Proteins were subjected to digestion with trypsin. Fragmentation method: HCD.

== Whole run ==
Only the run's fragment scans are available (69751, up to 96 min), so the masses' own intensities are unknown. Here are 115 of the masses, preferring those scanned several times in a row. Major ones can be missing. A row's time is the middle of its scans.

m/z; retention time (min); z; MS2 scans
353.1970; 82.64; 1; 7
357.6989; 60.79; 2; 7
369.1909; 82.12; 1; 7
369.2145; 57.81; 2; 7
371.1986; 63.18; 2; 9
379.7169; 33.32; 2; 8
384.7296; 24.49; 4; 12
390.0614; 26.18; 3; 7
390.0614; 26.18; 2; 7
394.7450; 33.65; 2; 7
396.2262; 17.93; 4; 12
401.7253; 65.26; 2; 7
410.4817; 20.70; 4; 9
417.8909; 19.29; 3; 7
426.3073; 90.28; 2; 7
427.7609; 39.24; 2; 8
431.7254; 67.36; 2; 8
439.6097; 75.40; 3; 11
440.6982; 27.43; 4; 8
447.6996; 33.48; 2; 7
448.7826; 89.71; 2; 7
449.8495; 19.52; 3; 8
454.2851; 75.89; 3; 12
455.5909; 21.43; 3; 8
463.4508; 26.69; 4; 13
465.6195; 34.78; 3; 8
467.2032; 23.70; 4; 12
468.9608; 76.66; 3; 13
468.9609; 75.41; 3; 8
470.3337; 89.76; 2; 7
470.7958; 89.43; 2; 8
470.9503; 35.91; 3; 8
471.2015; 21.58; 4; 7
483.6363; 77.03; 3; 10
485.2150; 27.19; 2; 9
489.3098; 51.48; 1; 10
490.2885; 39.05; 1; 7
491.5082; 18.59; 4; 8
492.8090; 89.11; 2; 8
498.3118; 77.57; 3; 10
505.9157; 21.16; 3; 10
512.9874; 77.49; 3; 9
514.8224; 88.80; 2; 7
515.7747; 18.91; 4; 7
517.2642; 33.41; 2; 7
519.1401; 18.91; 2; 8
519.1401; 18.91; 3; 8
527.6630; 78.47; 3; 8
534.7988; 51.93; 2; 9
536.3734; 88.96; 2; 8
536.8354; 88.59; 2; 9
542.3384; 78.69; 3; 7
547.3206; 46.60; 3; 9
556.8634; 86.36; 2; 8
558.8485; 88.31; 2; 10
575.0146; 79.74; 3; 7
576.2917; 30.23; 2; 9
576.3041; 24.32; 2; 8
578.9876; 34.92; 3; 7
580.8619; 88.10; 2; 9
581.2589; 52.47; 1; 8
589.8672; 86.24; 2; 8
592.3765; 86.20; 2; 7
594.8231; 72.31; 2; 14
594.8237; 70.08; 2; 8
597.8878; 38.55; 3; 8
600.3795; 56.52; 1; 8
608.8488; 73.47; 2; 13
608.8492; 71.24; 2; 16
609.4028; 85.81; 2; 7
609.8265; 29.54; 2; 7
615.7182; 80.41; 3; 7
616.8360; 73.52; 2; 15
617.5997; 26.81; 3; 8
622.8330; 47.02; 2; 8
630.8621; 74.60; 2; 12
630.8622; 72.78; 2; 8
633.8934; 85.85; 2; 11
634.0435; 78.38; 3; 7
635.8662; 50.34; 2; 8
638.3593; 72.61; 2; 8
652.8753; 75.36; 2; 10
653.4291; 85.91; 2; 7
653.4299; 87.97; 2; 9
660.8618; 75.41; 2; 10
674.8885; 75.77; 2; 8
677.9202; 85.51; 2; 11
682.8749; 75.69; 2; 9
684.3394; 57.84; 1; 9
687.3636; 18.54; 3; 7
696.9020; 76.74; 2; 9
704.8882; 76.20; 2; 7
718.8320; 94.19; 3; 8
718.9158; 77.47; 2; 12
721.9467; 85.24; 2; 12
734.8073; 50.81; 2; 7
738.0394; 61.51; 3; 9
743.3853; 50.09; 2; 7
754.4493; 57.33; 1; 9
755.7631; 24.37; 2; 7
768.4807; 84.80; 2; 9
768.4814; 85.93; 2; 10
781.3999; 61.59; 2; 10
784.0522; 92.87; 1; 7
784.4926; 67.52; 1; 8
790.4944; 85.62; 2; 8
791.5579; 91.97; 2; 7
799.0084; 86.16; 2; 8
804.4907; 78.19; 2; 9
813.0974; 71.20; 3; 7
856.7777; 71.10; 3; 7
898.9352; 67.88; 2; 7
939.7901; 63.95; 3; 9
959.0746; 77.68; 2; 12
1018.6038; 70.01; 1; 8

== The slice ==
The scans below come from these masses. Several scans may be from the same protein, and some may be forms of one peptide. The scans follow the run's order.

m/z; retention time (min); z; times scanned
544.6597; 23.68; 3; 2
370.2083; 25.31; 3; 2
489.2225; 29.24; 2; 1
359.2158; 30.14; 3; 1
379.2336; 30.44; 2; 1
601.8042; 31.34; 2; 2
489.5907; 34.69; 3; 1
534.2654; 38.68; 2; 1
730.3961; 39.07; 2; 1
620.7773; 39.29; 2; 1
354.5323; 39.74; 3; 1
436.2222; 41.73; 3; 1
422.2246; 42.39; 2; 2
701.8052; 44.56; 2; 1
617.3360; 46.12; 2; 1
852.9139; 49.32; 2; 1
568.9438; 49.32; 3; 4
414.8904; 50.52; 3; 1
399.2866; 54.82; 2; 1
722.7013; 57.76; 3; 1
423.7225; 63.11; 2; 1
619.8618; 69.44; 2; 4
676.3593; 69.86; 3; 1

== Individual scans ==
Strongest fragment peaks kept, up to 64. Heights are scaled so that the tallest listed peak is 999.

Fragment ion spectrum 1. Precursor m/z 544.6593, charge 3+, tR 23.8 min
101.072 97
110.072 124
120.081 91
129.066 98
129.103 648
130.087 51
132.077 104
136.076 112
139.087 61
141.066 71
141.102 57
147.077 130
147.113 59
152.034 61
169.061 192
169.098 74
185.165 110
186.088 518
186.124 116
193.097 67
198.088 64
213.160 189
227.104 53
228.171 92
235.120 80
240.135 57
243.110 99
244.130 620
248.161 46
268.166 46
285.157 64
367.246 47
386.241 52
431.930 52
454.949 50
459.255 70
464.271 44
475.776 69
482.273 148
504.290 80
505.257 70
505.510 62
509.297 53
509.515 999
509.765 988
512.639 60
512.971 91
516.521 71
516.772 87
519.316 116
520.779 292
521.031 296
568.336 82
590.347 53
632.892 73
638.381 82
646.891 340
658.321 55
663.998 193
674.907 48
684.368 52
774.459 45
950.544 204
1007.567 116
Assigned peaks: 101.072 (imm. Q) | 110.072 (imm. H) | 129.103 (y1-H2O) | 130.087 (y1-NH3) | 147.113 (y1) | 169.061 (b2-NH3) | 186.088 (b2) | 248.161 (y2) | 285.157 (b3) | 475.776 (y9++) | 482.273 (y4) | 568.336 (y10++) | 950.544 (y9)
First choice: GQVLVK(cam)PGSVKPHTK (0.65); or GQVLVKPGSVK(cam)PHTK (0.05)
Too few site-determining ions to place the modification firmly.

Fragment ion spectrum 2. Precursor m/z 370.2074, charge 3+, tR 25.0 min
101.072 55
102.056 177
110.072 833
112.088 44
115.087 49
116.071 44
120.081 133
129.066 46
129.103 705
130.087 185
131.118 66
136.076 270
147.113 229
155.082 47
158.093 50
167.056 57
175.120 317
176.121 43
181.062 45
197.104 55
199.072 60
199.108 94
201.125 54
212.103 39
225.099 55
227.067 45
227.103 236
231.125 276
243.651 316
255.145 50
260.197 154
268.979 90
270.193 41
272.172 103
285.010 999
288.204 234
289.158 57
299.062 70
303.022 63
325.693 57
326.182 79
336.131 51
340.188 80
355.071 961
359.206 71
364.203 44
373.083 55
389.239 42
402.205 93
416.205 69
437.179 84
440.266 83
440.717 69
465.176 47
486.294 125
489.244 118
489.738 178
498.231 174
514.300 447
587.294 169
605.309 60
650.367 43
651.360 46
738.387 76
Assigned peaks: 102.056 (a1) | 110.072 (imm. H) | 129.103 (y1-H2O) | 130.087 (y1-NH3) | 147.113 (y1) | 227.067 (b2-H2O) | 243.651 (y4++) | 260.197 (y2) | 340.188 (int(PEL)) | 364.203 (p-H2O+++) | 389.239 (y3) | 416.205 (b7-H2O++) | 486.294 (y4) | 605.309 (b5-H2O)
First choice: EDIKHPELK (0.99)

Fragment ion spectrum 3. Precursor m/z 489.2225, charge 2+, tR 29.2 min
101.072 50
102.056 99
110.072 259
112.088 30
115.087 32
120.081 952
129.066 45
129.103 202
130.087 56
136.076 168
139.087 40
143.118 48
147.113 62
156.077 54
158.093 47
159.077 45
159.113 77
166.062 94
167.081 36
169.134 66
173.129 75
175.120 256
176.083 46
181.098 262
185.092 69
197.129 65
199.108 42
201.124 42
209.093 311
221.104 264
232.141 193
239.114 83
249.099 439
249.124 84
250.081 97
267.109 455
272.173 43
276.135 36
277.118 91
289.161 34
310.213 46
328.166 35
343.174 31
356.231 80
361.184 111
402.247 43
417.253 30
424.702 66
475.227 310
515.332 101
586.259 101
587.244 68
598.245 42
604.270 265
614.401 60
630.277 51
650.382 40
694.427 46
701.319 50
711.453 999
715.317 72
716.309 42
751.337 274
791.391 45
Assigned peaks: 102.056 (a1) | 112.088 (imm. R-NH3) | 120.081 (imm. F) | 158.093 (y1-NH3) | 175.120 (y1) | 199.108 (a2) | 209.093 (b2-H2O) | 232.141 (y2) | 343.174 (y3-H2O) | 361.184 (y3) | 424.702 (y7++) | 475.227 (y4) | 586.259 (y5-H2O) | 587.244 (y5-NH3) | 604.270 (y5) | 751.337 (y6)
First choice: EPFENEGR (0.99)

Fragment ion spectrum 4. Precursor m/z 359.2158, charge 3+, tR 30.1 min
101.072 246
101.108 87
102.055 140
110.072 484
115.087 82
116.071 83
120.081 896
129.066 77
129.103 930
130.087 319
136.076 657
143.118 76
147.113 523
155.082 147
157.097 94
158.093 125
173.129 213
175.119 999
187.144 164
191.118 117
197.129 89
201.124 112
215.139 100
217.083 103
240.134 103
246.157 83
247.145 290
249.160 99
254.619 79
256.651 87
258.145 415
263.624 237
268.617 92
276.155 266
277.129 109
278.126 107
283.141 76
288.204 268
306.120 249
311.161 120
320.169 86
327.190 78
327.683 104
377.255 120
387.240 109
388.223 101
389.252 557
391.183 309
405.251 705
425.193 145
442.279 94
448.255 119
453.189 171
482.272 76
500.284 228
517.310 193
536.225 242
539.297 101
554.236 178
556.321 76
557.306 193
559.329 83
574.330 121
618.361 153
Assigned peaks: 101.072 (imm. Q) | 101.108 (a1) | 136.076 (imm. Y) | 158.093 (y1-NH3) | 175.119 (y1) | 283.141 (int(PGQ)) | 288.204 (y2) | 327.190 (y6-H2O++) | 327.683 (y6-NH3++) | 377.255 (a3) | 387.240 (b3-H2O) | 388.223 (b3-NH3) | 389.252 (y3) | 405.251 (b3) | 500.284 (y4-NH3) | 517.310 (y4) | 556.321 (y5-H2O) | 557.306 (y5-NH3) | 559.329 (b5) | 574.330 (y5)
First choice: KIYPGQTLR (0.99)

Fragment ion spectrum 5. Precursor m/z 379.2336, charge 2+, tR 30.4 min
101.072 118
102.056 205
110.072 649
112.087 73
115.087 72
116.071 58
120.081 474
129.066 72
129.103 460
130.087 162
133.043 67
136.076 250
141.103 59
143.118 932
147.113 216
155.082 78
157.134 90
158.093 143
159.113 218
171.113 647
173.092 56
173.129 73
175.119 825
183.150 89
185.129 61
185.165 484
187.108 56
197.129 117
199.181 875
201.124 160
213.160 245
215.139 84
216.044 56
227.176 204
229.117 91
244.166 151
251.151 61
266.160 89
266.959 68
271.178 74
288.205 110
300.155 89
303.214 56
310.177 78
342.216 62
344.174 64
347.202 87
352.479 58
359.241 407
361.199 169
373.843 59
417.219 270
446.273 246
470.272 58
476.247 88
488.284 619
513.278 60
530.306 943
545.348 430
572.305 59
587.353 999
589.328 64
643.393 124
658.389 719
Assigned peaks: 102.056 (imm. E) | 112.087 (imm. R-NH3) | 143.118 (a2) | 158.093 (y1-NH3) | 171.113 (b2) | 175.119 (y1) | 271.178 (y2-NH3) | 288.205 (y2) | 300.155 (int(AVE)) | 342.216 (y3-NH3) | 359.241 (y3) | 470.272 (y4-H2O) | 488.284 (y4) | 587.353 (y5) | 658.389 (y6)
First choice: VAVEAIR (0.95)

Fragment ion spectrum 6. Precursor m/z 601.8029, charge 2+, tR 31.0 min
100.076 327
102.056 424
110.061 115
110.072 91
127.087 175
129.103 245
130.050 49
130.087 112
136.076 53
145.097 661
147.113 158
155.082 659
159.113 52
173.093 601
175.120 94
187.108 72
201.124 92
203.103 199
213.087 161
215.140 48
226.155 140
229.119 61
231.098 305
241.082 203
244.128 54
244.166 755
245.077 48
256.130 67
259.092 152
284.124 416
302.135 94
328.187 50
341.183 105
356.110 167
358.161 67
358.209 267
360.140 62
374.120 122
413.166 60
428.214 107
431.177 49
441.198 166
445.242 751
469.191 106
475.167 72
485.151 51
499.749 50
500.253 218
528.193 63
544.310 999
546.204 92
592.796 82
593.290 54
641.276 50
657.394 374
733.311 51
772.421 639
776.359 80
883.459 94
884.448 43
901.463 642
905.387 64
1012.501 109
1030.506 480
Assigned peaks: none
First choice: not identified

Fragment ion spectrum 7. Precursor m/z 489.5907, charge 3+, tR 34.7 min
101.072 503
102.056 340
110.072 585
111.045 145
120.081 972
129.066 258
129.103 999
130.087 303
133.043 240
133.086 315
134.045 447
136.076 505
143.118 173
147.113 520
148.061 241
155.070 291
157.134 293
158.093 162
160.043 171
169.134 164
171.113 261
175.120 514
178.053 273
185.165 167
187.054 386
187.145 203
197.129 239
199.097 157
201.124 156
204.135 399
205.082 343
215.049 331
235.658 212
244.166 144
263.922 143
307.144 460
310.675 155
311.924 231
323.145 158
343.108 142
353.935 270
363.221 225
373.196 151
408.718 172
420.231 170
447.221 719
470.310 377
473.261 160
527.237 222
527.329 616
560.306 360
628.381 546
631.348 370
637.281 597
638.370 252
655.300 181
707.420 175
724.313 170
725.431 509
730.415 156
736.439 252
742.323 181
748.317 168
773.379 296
Assigned peaks: 101.072 (imm. Q) | 110.072 (imm. H) | 120.081 (imm. F) | 158.093 (a2) | 175.120 (y1) | 235.658 (y4++) | 323.145 (b3) | 363.221 (y7++) | 470.310 (y4) | 527.237 (b5) | 527.329 (y5) | 628.381 (y6) | 637.281 (b6-H2O) | 655.300 (b6) | 707.420 (y7-H2O) | 724.313 (b7-H2O) | 725.431 (y7) | 742.323 (b7)
First choice: NAHGFQSPTGPVVR (0.99)

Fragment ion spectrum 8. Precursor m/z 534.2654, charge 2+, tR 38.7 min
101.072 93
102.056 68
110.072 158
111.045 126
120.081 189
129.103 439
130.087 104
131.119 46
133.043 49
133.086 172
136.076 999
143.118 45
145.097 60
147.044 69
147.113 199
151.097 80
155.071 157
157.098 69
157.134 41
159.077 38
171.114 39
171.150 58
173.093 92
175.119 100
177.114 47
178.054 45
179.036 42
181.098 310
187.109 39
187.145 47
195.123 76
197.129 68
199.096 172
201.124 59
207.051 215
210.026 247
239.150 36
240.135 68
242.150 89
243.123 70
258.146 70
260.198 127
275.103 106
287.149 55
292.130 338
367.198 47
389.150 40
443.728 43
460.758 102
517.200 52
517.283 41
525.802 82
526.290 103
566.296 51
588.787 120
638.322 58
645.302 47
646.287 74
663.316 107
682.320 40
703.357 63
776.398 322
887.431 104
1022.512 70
Assigned peaks: 101.072 (imm. Q) | 129.103 (y1-H2O) | 130.087 (y1-NH3) | 133.043 (imm. C(cam)) | 136.076 (imm. Y) | 147.113 (y1) | 260.198 (y2) | 275.103 (b2-NH3) | 292.130 (b2) | 389.150 (int(C(cam)DL)) | 443.728 (y7-H2O++) | 645.302 (y5-H2O) | 646.287 (y5-NH3) | 663.316 (y5) | 776.398 (y6) | 887.431 (y7-NH3)
First choice: YQIQC(cam)DLK (0.95)

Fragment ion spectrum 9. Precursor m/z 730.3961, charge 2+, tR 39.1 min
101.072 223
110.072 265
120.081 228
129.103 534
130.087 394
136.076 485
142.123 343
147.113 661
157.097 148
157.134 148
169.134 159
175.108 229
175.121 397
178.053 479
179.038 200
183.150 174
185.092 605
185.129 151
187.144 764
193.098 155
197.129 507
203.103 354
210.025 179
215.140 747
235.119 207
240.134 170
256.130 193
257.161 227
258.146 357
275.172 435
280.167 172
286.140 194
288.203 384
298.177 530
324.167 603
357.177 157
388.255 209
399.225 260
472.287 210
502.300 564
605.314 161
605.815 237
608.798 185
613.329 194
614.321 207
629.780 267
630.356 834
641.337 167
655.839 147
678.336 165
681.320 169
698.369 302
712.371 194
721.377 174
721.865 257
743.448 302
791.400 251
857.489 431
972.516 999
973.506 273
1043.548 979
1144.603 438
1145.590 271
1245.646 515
Assigned peaks: 101.072 (imm. Q) | 129.103 (y1-H2O) | 130.087 (y1-NH3) | 147.113 (y1) | 175.108 (int(TT-CO)) | 185.092 (int(TT-H2O)) | 187.144 (a2) | 197.129 (b2-H2O) | 203.103 (int(TT)) | 215.140 (b2) | 257.161 (y2-H2O) | 258.146 (y2-NH3) | 275.172 (y2) | 298.177 (b3-H2O) | 388.255 (y3) | 399.225 (b4-H2O) | 502.300 (y4) | 613.329 (y5-NH3) | 614.321 (y11-H2O++) | 630.356 (y5) | 721.377 (p-H2O++) | 743.448 (y6) | 857.489 (y7) | 972.516 (y8) | 1043.548 (y9) | 1144.603 (y10) | 1245.646 (y11)
First choice: LTTTADNLQNIQK (0.99)

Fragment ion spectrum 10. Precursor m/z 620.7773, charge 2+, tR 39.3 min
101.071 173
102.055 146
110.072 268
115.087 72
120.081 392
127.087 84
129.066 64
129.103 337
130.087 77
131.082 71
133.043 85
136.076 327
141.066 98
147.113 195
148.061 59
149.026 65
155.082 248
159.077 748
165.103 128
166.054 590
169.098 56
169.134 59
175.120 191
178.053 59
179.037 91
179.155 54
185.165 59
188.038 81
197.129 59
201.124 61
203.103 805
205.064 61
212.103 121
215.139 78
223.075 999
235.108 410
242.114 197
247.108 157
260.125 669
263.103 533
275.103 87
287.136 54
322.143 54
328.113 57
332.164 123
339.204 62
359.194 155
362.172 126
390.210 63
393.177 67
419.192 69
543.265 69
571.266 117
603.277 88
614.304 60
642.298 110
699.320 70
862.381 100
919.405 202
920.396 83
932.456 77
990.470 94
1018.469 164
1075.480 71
Assigned peaks: 101.071 (imm. Q) | 102.055 (y1-CH4SO) | 110.072 (imm. H) | 120.081 (imm. F) | 131.082 (a2) | 136.076 (imm. Y) | 141.066 (b2-H2O) | 159.077 (b2) | 166.054 (y1) | 205.064 (y2-H2O) | 223.075 (y2) | 287.136 (b3) | 322.143 (y3) | 543.265 (a5) | 571.266 (b5) | 614.304 (a6) | 642.298 (b6) | 699.320 (b7) | 862.381 (b8) | 919.405 (b9) | 1018.469 (b10) | 1075.480 (b11)
First choice: GTQFHAGYGVGM(ox) (0.99)

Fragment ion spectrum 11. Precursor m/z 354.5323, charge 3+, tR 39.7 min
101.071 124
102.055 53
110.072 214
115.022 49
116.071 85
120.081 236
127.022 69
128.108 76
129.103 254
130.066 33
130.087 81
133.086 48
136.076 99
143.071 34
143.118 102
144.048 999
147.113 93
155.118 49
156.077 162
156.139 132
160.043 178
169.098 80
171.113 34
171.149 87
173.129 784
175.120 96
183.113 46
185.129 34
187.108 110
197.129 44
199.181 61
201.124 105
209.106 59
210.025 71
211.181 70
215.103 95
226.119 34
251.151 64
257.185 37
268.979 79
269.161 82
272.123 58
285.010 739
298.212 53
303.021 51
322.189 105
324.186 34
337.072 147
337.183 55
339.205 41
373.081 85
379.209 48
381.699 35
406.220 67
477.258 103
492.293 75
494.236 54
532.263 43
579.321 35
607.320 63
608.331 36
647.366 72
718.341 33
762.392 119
Assigned peaks: 110.072 (imm. H) | 156.077 (y1) | 173.129 (a2) | 183.113 (b2-H2O) | 201.124 (b2) | 251.151 (y2-H2O) | 269.161 (y2) | 272.123 (int(VDG)) | 322.189 (int(IAH)) | 324.186 (y6++) | 379.209 (int(GIAH)) | 381.699 (y7++) | 406.220 (y3) | 477.258 (y4) | 647.366 (y6) | 762.392 (y7)
First choice: TVVDGIAHIH (0.95)

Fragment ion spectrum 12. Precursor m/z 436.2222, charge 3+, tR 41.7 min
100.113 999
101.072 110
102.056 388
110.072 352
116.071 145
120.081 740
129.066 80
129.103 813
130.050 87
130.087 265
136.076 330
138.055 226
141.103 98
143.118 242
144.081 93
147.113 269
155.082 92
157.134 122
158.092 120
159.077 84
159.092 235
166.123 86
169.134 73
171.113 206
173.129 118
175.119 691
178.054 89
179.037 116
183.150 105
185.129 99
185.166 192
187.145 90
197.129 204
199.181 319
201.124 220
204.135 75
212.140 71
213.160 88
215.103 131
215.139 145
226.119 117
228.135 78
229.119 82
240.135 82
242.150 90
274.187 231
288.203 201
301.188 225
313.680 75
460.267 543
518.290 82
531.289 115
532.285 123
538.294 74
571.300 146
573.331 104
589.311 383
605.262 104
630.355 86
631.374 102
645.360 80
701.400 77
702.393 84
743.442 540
Assigned peaks: 102.056 (imm. E) | 155.082 (b2-CH4SO) | 158.092 (y1-NH3) | 159.092 (imm. W) | 175.119 (y1) | 274.187 (y2) | 460.267 (y3) | 571.300 (y4-H2O) | 589.311 (y4) | 605.262 (b5) | 702.393 (y5)
First choice: AM(ox)KEELEWVR (0.99)

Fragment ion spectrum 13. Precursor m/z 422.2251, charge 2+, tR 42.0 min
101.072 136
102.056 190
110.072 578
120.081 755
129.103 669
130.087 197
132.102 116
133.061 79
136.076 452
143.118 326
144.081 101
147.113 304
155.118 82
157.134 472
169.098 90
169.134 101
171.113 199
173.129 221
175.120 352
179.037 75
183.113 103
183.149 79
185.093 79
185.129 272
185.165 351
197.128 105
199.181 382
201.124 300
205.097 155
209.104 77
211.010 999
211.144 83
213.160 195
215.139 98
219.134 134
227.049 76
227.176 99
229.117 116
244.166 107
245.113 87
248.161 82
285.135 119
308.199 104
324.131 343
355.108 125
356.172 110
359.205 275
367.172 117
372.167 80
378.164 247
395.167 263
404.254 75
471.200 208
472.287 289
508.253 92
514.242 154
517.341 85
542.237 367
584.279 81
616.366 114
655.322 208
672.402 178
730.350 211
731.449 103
Assigned peaks: 110.072 (imm. H) | 120.081 (imm. F) | 157.134 (a2) | 171.113 (y2-H2O) | 185.129 (b2) | 508.253 (b5) | 655.322 (b6) | 730.350 (y7)
First choice: IADAHFIG (0.65)

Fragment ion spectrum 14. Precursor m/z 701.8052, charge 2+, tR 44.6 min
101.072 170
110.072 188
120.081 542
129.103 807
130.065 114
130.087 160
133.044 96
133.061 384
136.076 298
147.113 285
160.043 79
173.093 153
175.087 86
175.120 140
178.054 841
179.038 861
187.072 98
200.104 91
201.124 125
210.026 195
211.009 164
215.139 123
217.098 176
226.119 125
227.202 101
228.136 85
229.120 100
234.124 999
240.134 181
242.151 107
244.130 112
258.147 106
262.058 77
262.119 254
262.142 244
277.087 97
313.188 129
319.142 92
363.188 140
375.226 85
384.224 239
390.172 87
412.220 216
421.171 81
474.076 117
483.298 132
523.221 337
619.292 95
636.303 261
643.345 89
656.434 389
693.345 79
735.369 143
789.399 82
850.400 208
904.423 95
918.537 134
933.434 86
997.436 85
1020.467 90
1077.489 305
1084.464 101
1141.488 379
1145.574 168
Assigned peaks: 120.081 (imm. F) | 129.103 (y1-H2O) | 130.087 (y1-NH3) | 133.044 (imm. C(cam)) | 147.113 (y1) | 234.124 (a2) | 244.130 (y2-H2O) | 262.119 (b2) | 262.142 (y2) | 319.142 (b3) | 363.188 (y3) | 523.221 (y4) | 636.303 (y5) | 735.369 (y6) | 850.400 (y7) | 933.434 (y8-CH4SO) | 997.436 (y8) | 1020.467 (y9-CH4SO) | 1077.489 (y10-CH4SO) | 1084.464 (y9) | 1141.488 (y10)
First choice: NFGSM(ox)DVLC(cam)TDK (0.99)

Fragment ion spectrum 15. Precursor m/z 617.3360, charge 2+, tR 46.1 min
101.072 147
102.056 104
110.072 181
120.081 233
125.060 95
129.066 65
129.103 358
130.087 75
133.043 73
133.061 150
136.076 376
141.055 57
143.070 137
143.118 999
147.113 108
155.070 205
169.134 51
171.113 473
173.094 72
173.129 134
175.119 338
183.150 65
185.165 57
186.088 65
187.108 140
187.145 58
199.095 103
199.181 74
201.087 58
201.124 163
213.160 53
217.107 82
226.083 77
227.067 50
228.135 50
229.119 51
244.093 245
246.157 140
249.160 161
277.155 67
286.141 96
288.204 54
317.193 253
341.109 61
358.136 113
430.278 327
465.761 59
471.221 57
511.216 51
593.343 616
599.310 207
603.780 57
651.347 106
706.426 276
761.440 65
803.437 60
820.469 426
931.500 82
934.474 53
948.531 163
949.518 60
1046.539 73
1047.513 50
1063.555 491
Assigned peaks: 101.072 (imm. Q) | 136.076 (imm. Y) | 143.118 (a2) | 171.113 (b2) | 175.119 (y1) | 228.135 (int(NL)) | 244.093 (int(DQ)) | 246.157 (y2) | 249.160 (int(LY-CO)) | 277.155 (int(LY)) | 286.141 (b3) | 317.193 (y3) | 358.136 (int(DQN)) | 430.278 (y4) | 471.221 (int(DQNL)) | 511.216 (b5-NH3) | 593.343 (y5) | 706.426 (y6) | 803.437 (y7-NH3) | 820.469 (y7) | 931.500 (y8-NH3) | 948.531 (y8) | 1063.555 (y9)
First choice: AVDQNLYLAAR (0.99)

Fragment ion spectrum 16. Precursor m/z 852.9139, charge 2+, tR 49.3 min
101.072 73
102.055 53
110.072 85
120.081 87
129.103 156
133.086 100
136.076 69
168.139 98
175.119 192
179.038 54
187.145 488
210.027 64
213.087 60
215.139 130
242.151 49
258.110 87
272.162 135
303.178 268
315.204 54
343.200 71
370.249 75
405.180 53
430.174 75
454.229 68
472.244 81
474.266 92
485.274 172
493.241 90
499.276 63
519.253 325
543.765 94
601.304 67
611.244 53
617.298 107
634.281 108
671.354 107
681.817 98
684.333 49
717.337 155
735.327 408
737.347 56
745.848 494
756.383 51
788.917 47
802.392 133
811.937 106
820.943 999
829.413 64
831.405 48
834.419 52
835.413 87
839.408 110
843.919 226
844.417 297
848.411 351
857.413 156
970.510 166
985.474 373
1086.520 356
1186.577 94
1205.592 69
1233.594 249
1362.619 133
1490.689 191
Assigned peaks: 101.072 (imm. Q) | 102.055 (imm. E) | 110.072 (imm. H) | 120.081 (imm. F) | 175.119 (y1) | 187.145 (a2) | 215.139 (b2) | 242.151 (int(IGA)) | 258.110 (int(EQ)) | 272.162 (b3) | 303.178 (y2) | 315.204 (a4) | 343.200 (b4) | 405.180 (int(GAEF)) | 454.229 (b5-H2O) | 472.244 (b5) | 493.241 (y8++) | 519.253 (y4) | 543.765 (y9++) | 601.304 (b6-H2O) | 617.298 (y10++) | 634.281 (y5) | 681.817 (y11++) | 717.337 (y12++) | 735.327 (y6) | 745.848 (y13++) | 802.392 (y14++) | 839.408 (b8-H2O) | 843.919 (p-H2O++) | 844.417 (p-H2O++ 13C) | 848.411 (y7) | 857.413 (b8) | 970.510 (b9) | 985.474 (y8) | 1086.520 (y9) | 1186.577 (b11) | 1233.594 (y10) | 1362.619 (y11) | 1490.689 (y13)
First choice: TIGAEFTHITDSEQR (0.99)

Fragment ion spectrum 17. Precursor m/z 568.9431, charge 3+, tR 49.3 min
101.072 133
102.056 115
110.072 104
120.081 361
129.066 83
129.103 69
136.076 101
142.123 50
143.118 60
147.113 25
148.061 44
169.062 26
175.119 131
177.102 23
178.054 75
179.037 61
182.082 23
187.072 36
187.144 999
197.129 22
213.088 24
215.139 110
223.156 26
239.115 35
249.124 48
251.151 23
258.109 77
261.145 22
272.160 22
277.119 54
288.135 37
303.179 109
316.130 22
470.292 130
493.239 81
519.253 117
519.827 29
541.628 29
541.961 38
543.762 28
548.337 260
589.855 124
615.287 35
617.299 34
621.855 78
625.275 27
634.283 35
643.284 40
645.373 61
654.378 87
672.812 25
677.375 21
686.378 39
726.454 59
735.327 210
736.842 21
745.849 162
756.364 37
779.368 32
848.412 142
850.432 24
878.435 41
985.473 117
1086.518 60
Same neutral mass as scan 16, at another charge and at about the same time. The peaks in common include scan 16's y6, y7, y8, y8++, y9, y9++, y10++ and y13++.
Assigned peaks: 101.072 (imm. Q) | 102.056 (imm. E) | 110.072 (imm. H) | 120.081 (imm. F) | 129.066 (int(GA)) | 175.119 (y1) | 187.144 (a2) | 197.129 (b2-H2O) | 215.139 (b2) | 223.156 (int(HI-CO)) | 239.115 (int(TH)) | 249.124 (int(FT)) | 251.151 (int(HI)) | 258.109 (int(EQ)) | 272.160 (b3) | 277.119 (int(EF)) | 303.179 (y2) | 493.239 (y8++) | 519.253 (y4) | 543.762 (y9++) | 617.299 (y10++) | 634.283 (y5) | 672.812 (y11-H2O++) | 735.327 (y6) | 736.842 (y13-H2O++) | 745.849 (y13++) | 848.412 (y7) | 985.473 (y8) | 1086.518 (y9)
First choice: TIGAEFTHITDSEQR (0.90)

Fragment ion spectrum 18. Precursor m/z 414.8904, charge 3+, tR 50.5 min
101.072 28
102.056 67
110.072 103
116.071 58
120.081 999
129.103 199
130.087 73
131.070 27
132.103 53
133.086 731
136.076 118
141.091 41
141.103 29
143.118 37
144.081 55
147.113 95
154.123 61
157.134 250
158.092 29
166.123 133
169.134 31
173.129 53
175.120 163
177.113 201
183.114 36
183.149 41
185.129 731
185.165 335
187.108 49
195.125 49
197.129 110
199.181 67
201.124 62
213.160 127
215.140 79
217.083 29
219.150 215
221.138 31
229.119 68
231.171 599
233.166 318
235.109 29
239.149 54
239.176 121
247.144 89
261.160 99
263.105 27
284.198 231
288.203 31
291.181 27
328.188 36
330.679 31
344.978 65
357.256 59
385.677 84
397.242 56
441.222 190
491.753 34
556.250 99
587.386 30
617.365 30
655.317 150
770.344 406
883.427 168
Assigned peaks: 102.056 (imm. E) | 110.072 (imm. H) | 120.081 (imm. F) | 158.092 (y1-NH3) | 175.120 (y1) | 233.166 (a2) | 261.160 (b2) | 328.188 (int(VID)) | 385.677 (y6++) | 441.222 (y3) | 491.753 (y8++) | 556.250 (y4) | 655.317 (y5) | 770.344 (y6) | 883.427 (y7)
First choice: LFVIDVDHER (0.99)

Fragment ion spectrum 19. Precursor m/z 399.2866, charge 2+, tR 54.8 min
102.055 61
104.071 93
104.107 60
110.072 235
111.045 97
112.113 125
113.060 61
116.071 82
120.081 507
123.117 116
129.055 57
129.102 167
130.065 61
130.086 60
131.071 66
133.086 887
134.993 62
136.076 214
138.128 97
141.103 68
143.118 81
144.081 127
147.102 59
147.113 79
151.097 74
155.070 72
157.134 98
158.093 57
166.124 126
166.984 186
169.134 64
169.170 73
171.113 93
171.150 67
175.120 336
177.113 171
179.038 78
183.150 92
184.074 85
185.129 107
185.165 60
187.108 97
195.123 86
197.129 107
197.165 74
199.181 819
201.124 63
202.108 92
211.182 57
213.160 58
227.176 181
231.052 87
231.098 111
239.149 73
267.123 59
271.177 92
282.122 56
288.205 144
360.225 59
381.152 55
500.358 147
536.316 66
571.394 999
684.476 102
Assigned peaks: 158.093 (y1-NH3) | 175.120 (y1) | 199.181 (a2) | 227.176 (b2) | 271.177 (y2-NH3) | 288.205 (y2) | 500.358 (y4) | 571.394 (y5) | 684.476 (y6)
First choice: LIALVIR (0.98)

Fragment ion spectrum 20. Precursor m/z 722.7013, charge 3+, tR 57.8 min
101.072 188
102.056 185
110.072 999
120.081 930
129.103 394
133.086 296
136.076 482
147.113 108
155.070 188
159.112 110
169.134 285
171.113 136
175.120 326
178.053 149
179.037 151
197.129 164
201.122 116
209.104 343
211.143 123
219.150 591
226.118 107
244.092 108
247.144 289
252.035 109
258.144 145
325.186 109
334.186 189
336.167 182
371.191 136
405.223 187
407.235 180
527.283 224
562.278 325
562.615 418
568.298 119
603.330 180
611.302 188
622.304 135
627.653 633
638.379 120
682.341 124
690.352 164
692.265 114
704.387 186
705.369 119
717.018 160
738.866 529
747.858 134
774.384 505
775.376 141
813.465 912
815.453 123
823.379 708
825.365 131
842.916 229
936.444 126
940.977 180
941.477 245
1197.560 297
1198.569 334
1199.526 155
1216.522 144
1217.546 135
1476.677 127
Assigned peaks: 102.056 (imm. E) | 110.072 (imm. H) | 175.120 (y1) | 258.144 (a3) | 334.186 (int(PVH)) | 405.223 (int(PVHA)) | 407.235 (y6++) | 603.330 (y4) | 627.653 (y16+++) | 690.352 (b7) | 717.018 (p-NH3+++) | 738.866 (y12++) | 774.384 (y13++) | 813.465 (y6) | 842.916 (y14++) | 940.977 (y16++) | 941.477 (y16++ 13C) | 1199.526 (b12-NH3)
First choice: N(deam)GIPVHAPEDANHPLWIER (0.90)

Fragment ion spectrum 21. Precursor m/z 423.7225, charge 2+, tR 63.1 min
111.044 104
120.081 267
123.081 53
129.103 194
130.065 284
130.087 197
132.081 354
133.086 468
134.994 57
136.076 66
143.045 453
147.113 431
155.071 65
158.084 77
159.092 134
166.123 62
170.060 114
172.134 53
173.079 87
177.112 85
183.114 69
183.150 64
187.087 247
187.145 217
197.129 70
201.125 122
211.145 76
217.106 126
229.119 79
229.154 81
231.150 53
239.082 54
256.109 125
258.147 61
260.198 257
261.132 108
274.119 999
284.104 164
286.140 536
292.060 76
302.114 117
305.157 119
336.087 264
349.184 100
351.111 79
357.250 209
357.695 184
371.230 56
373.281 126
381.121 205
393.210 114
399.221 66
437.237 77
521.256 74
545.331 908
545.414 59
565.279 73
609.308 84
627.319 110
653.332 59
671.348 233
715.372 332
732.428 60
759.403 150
Assigned peaks: 129.103 (y1-H2O) | 130.087 (y1-NH3) | 147.113 (y1) | 159.092 (imm. W) | 260.198 (y2) | 274.119 (a2) | 284.104 (b2-H2O) | 286.140 (int(GDL)) | 302.114 (b2) | 357.695 (y6-NH3++) | 373.281 (y3) | 545.331 (y5)
First choice: DWGDLIK (0.95)

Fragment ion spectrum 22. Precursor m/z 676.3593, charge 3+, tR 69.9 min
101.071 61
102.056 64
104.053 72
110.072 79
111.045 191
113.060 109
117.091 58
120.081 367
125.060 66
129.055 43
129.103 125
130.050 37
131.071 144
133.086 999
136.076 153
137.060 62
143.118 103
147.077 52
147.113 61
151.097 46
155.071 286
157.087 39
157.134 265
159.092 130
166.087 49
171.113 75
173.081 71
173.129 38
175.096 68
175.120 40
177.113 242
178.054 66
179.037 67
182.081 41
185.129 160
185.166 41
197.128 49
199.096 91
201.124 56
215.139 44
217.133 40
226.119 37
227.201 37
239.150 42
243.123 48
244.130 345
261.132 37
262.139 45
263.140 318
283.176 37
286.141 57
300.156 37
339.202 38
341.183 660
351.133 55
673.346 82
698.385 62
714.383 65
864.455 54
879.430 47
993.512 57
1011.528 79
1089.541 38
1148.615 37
Assigned peaks: none
First choice: unassigned

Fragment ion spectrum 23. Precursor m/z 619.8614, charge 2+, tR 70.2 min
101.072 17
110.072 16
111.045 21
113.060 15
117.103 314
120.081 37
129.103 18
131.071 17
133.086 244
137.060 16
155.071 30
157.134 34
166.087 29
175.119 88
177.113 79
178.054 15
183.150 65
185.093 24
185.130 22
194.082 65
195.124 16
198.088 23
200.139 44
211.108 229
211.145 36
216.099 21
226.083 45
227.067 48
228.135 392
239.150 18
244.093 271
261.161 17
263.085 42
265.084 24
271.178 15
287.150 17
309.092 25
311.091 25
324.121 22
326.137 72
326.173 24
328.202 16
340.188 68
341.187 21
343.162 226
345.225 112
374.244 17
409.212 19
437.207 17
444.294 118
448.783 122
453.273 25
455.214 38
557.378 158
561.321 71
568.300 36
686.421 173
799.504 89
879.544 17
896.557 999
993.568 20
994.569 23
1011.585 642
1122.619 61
Assigned peaks: 101.072 (imm. Q) | 175.119 (y1) | 183.150 (int(PL-CO)) | 200.139 (a2) | 211.108 (b2-NH3) | 211.145 (int(PL)) | 216.099 (int(QD-CO)) | 228.135 (b2) | 244.093 (int(QD)) | 271.178 (y2-NH3) | 326.137 (b3-NH3) | 326.173 (int(DPL)) | 328.202 (y3-NH3) | 340.188 (int(PLE)) | 343.162 (b3) | 345.225 (y3) | 444.294 (y4) | 448.783 (y8++) | 453.273 (int(PLEI)) | 455.214 (int(DPLE)) | 557.378 (y5) | 561.321 (y10-H2O++) | 686.421 (y6) | 799.504 (y7) | 896.557 (y8) | 993.568 (y9-H2O) | 994.569 (y9-H2O 13C) | 1011.585 (y9) | 1122.619 (y10-NH3)
First choice: VQDPLEIVGLR (0.99)

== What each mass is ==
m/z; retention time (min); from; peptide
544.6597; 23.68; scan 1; GQVLVK(cam)PGSVKPHTK (uncertain)
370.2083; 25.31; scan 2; EDIKHPELK
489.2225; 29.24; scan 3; EPFENEGR
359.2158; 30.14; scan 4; KIYPGQTLR
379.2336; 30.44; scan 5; VAVEAIR
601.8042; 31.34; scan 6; unlabelled
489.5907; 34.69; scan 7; NAHGFQSPTGPVVR
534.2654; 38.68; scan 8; YQIQC(cam)DLK
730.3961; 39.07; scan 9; LTTTADNLQNIQK
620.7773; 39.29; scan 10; GTQFHAGYGVGM(ox)
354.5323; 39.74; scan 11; TVVDGIAHIH
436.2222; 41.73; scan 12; AM(ox)KEELEWVR
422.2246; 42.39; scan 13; IADAHFIG (uncertain)
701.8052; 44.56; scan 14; NFGSM(ox)DVLC(cam)TDK
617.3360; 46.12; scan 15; AVDQNLYLAAR
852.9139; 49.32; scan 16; TIGAEFTHITDSEQR
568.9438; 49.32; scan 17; TIGAEFTHITDSEQR
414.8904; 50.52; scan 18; LFVIDVDHER
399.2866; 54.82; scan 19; LIALVIR
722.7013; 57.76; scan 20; N(deam)GIPVHAPEDANHPLWIER
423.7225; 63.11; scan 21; DWGDLIK
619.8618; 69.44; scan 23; VQDPLEIVGLR
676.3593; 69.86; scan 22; unlabelled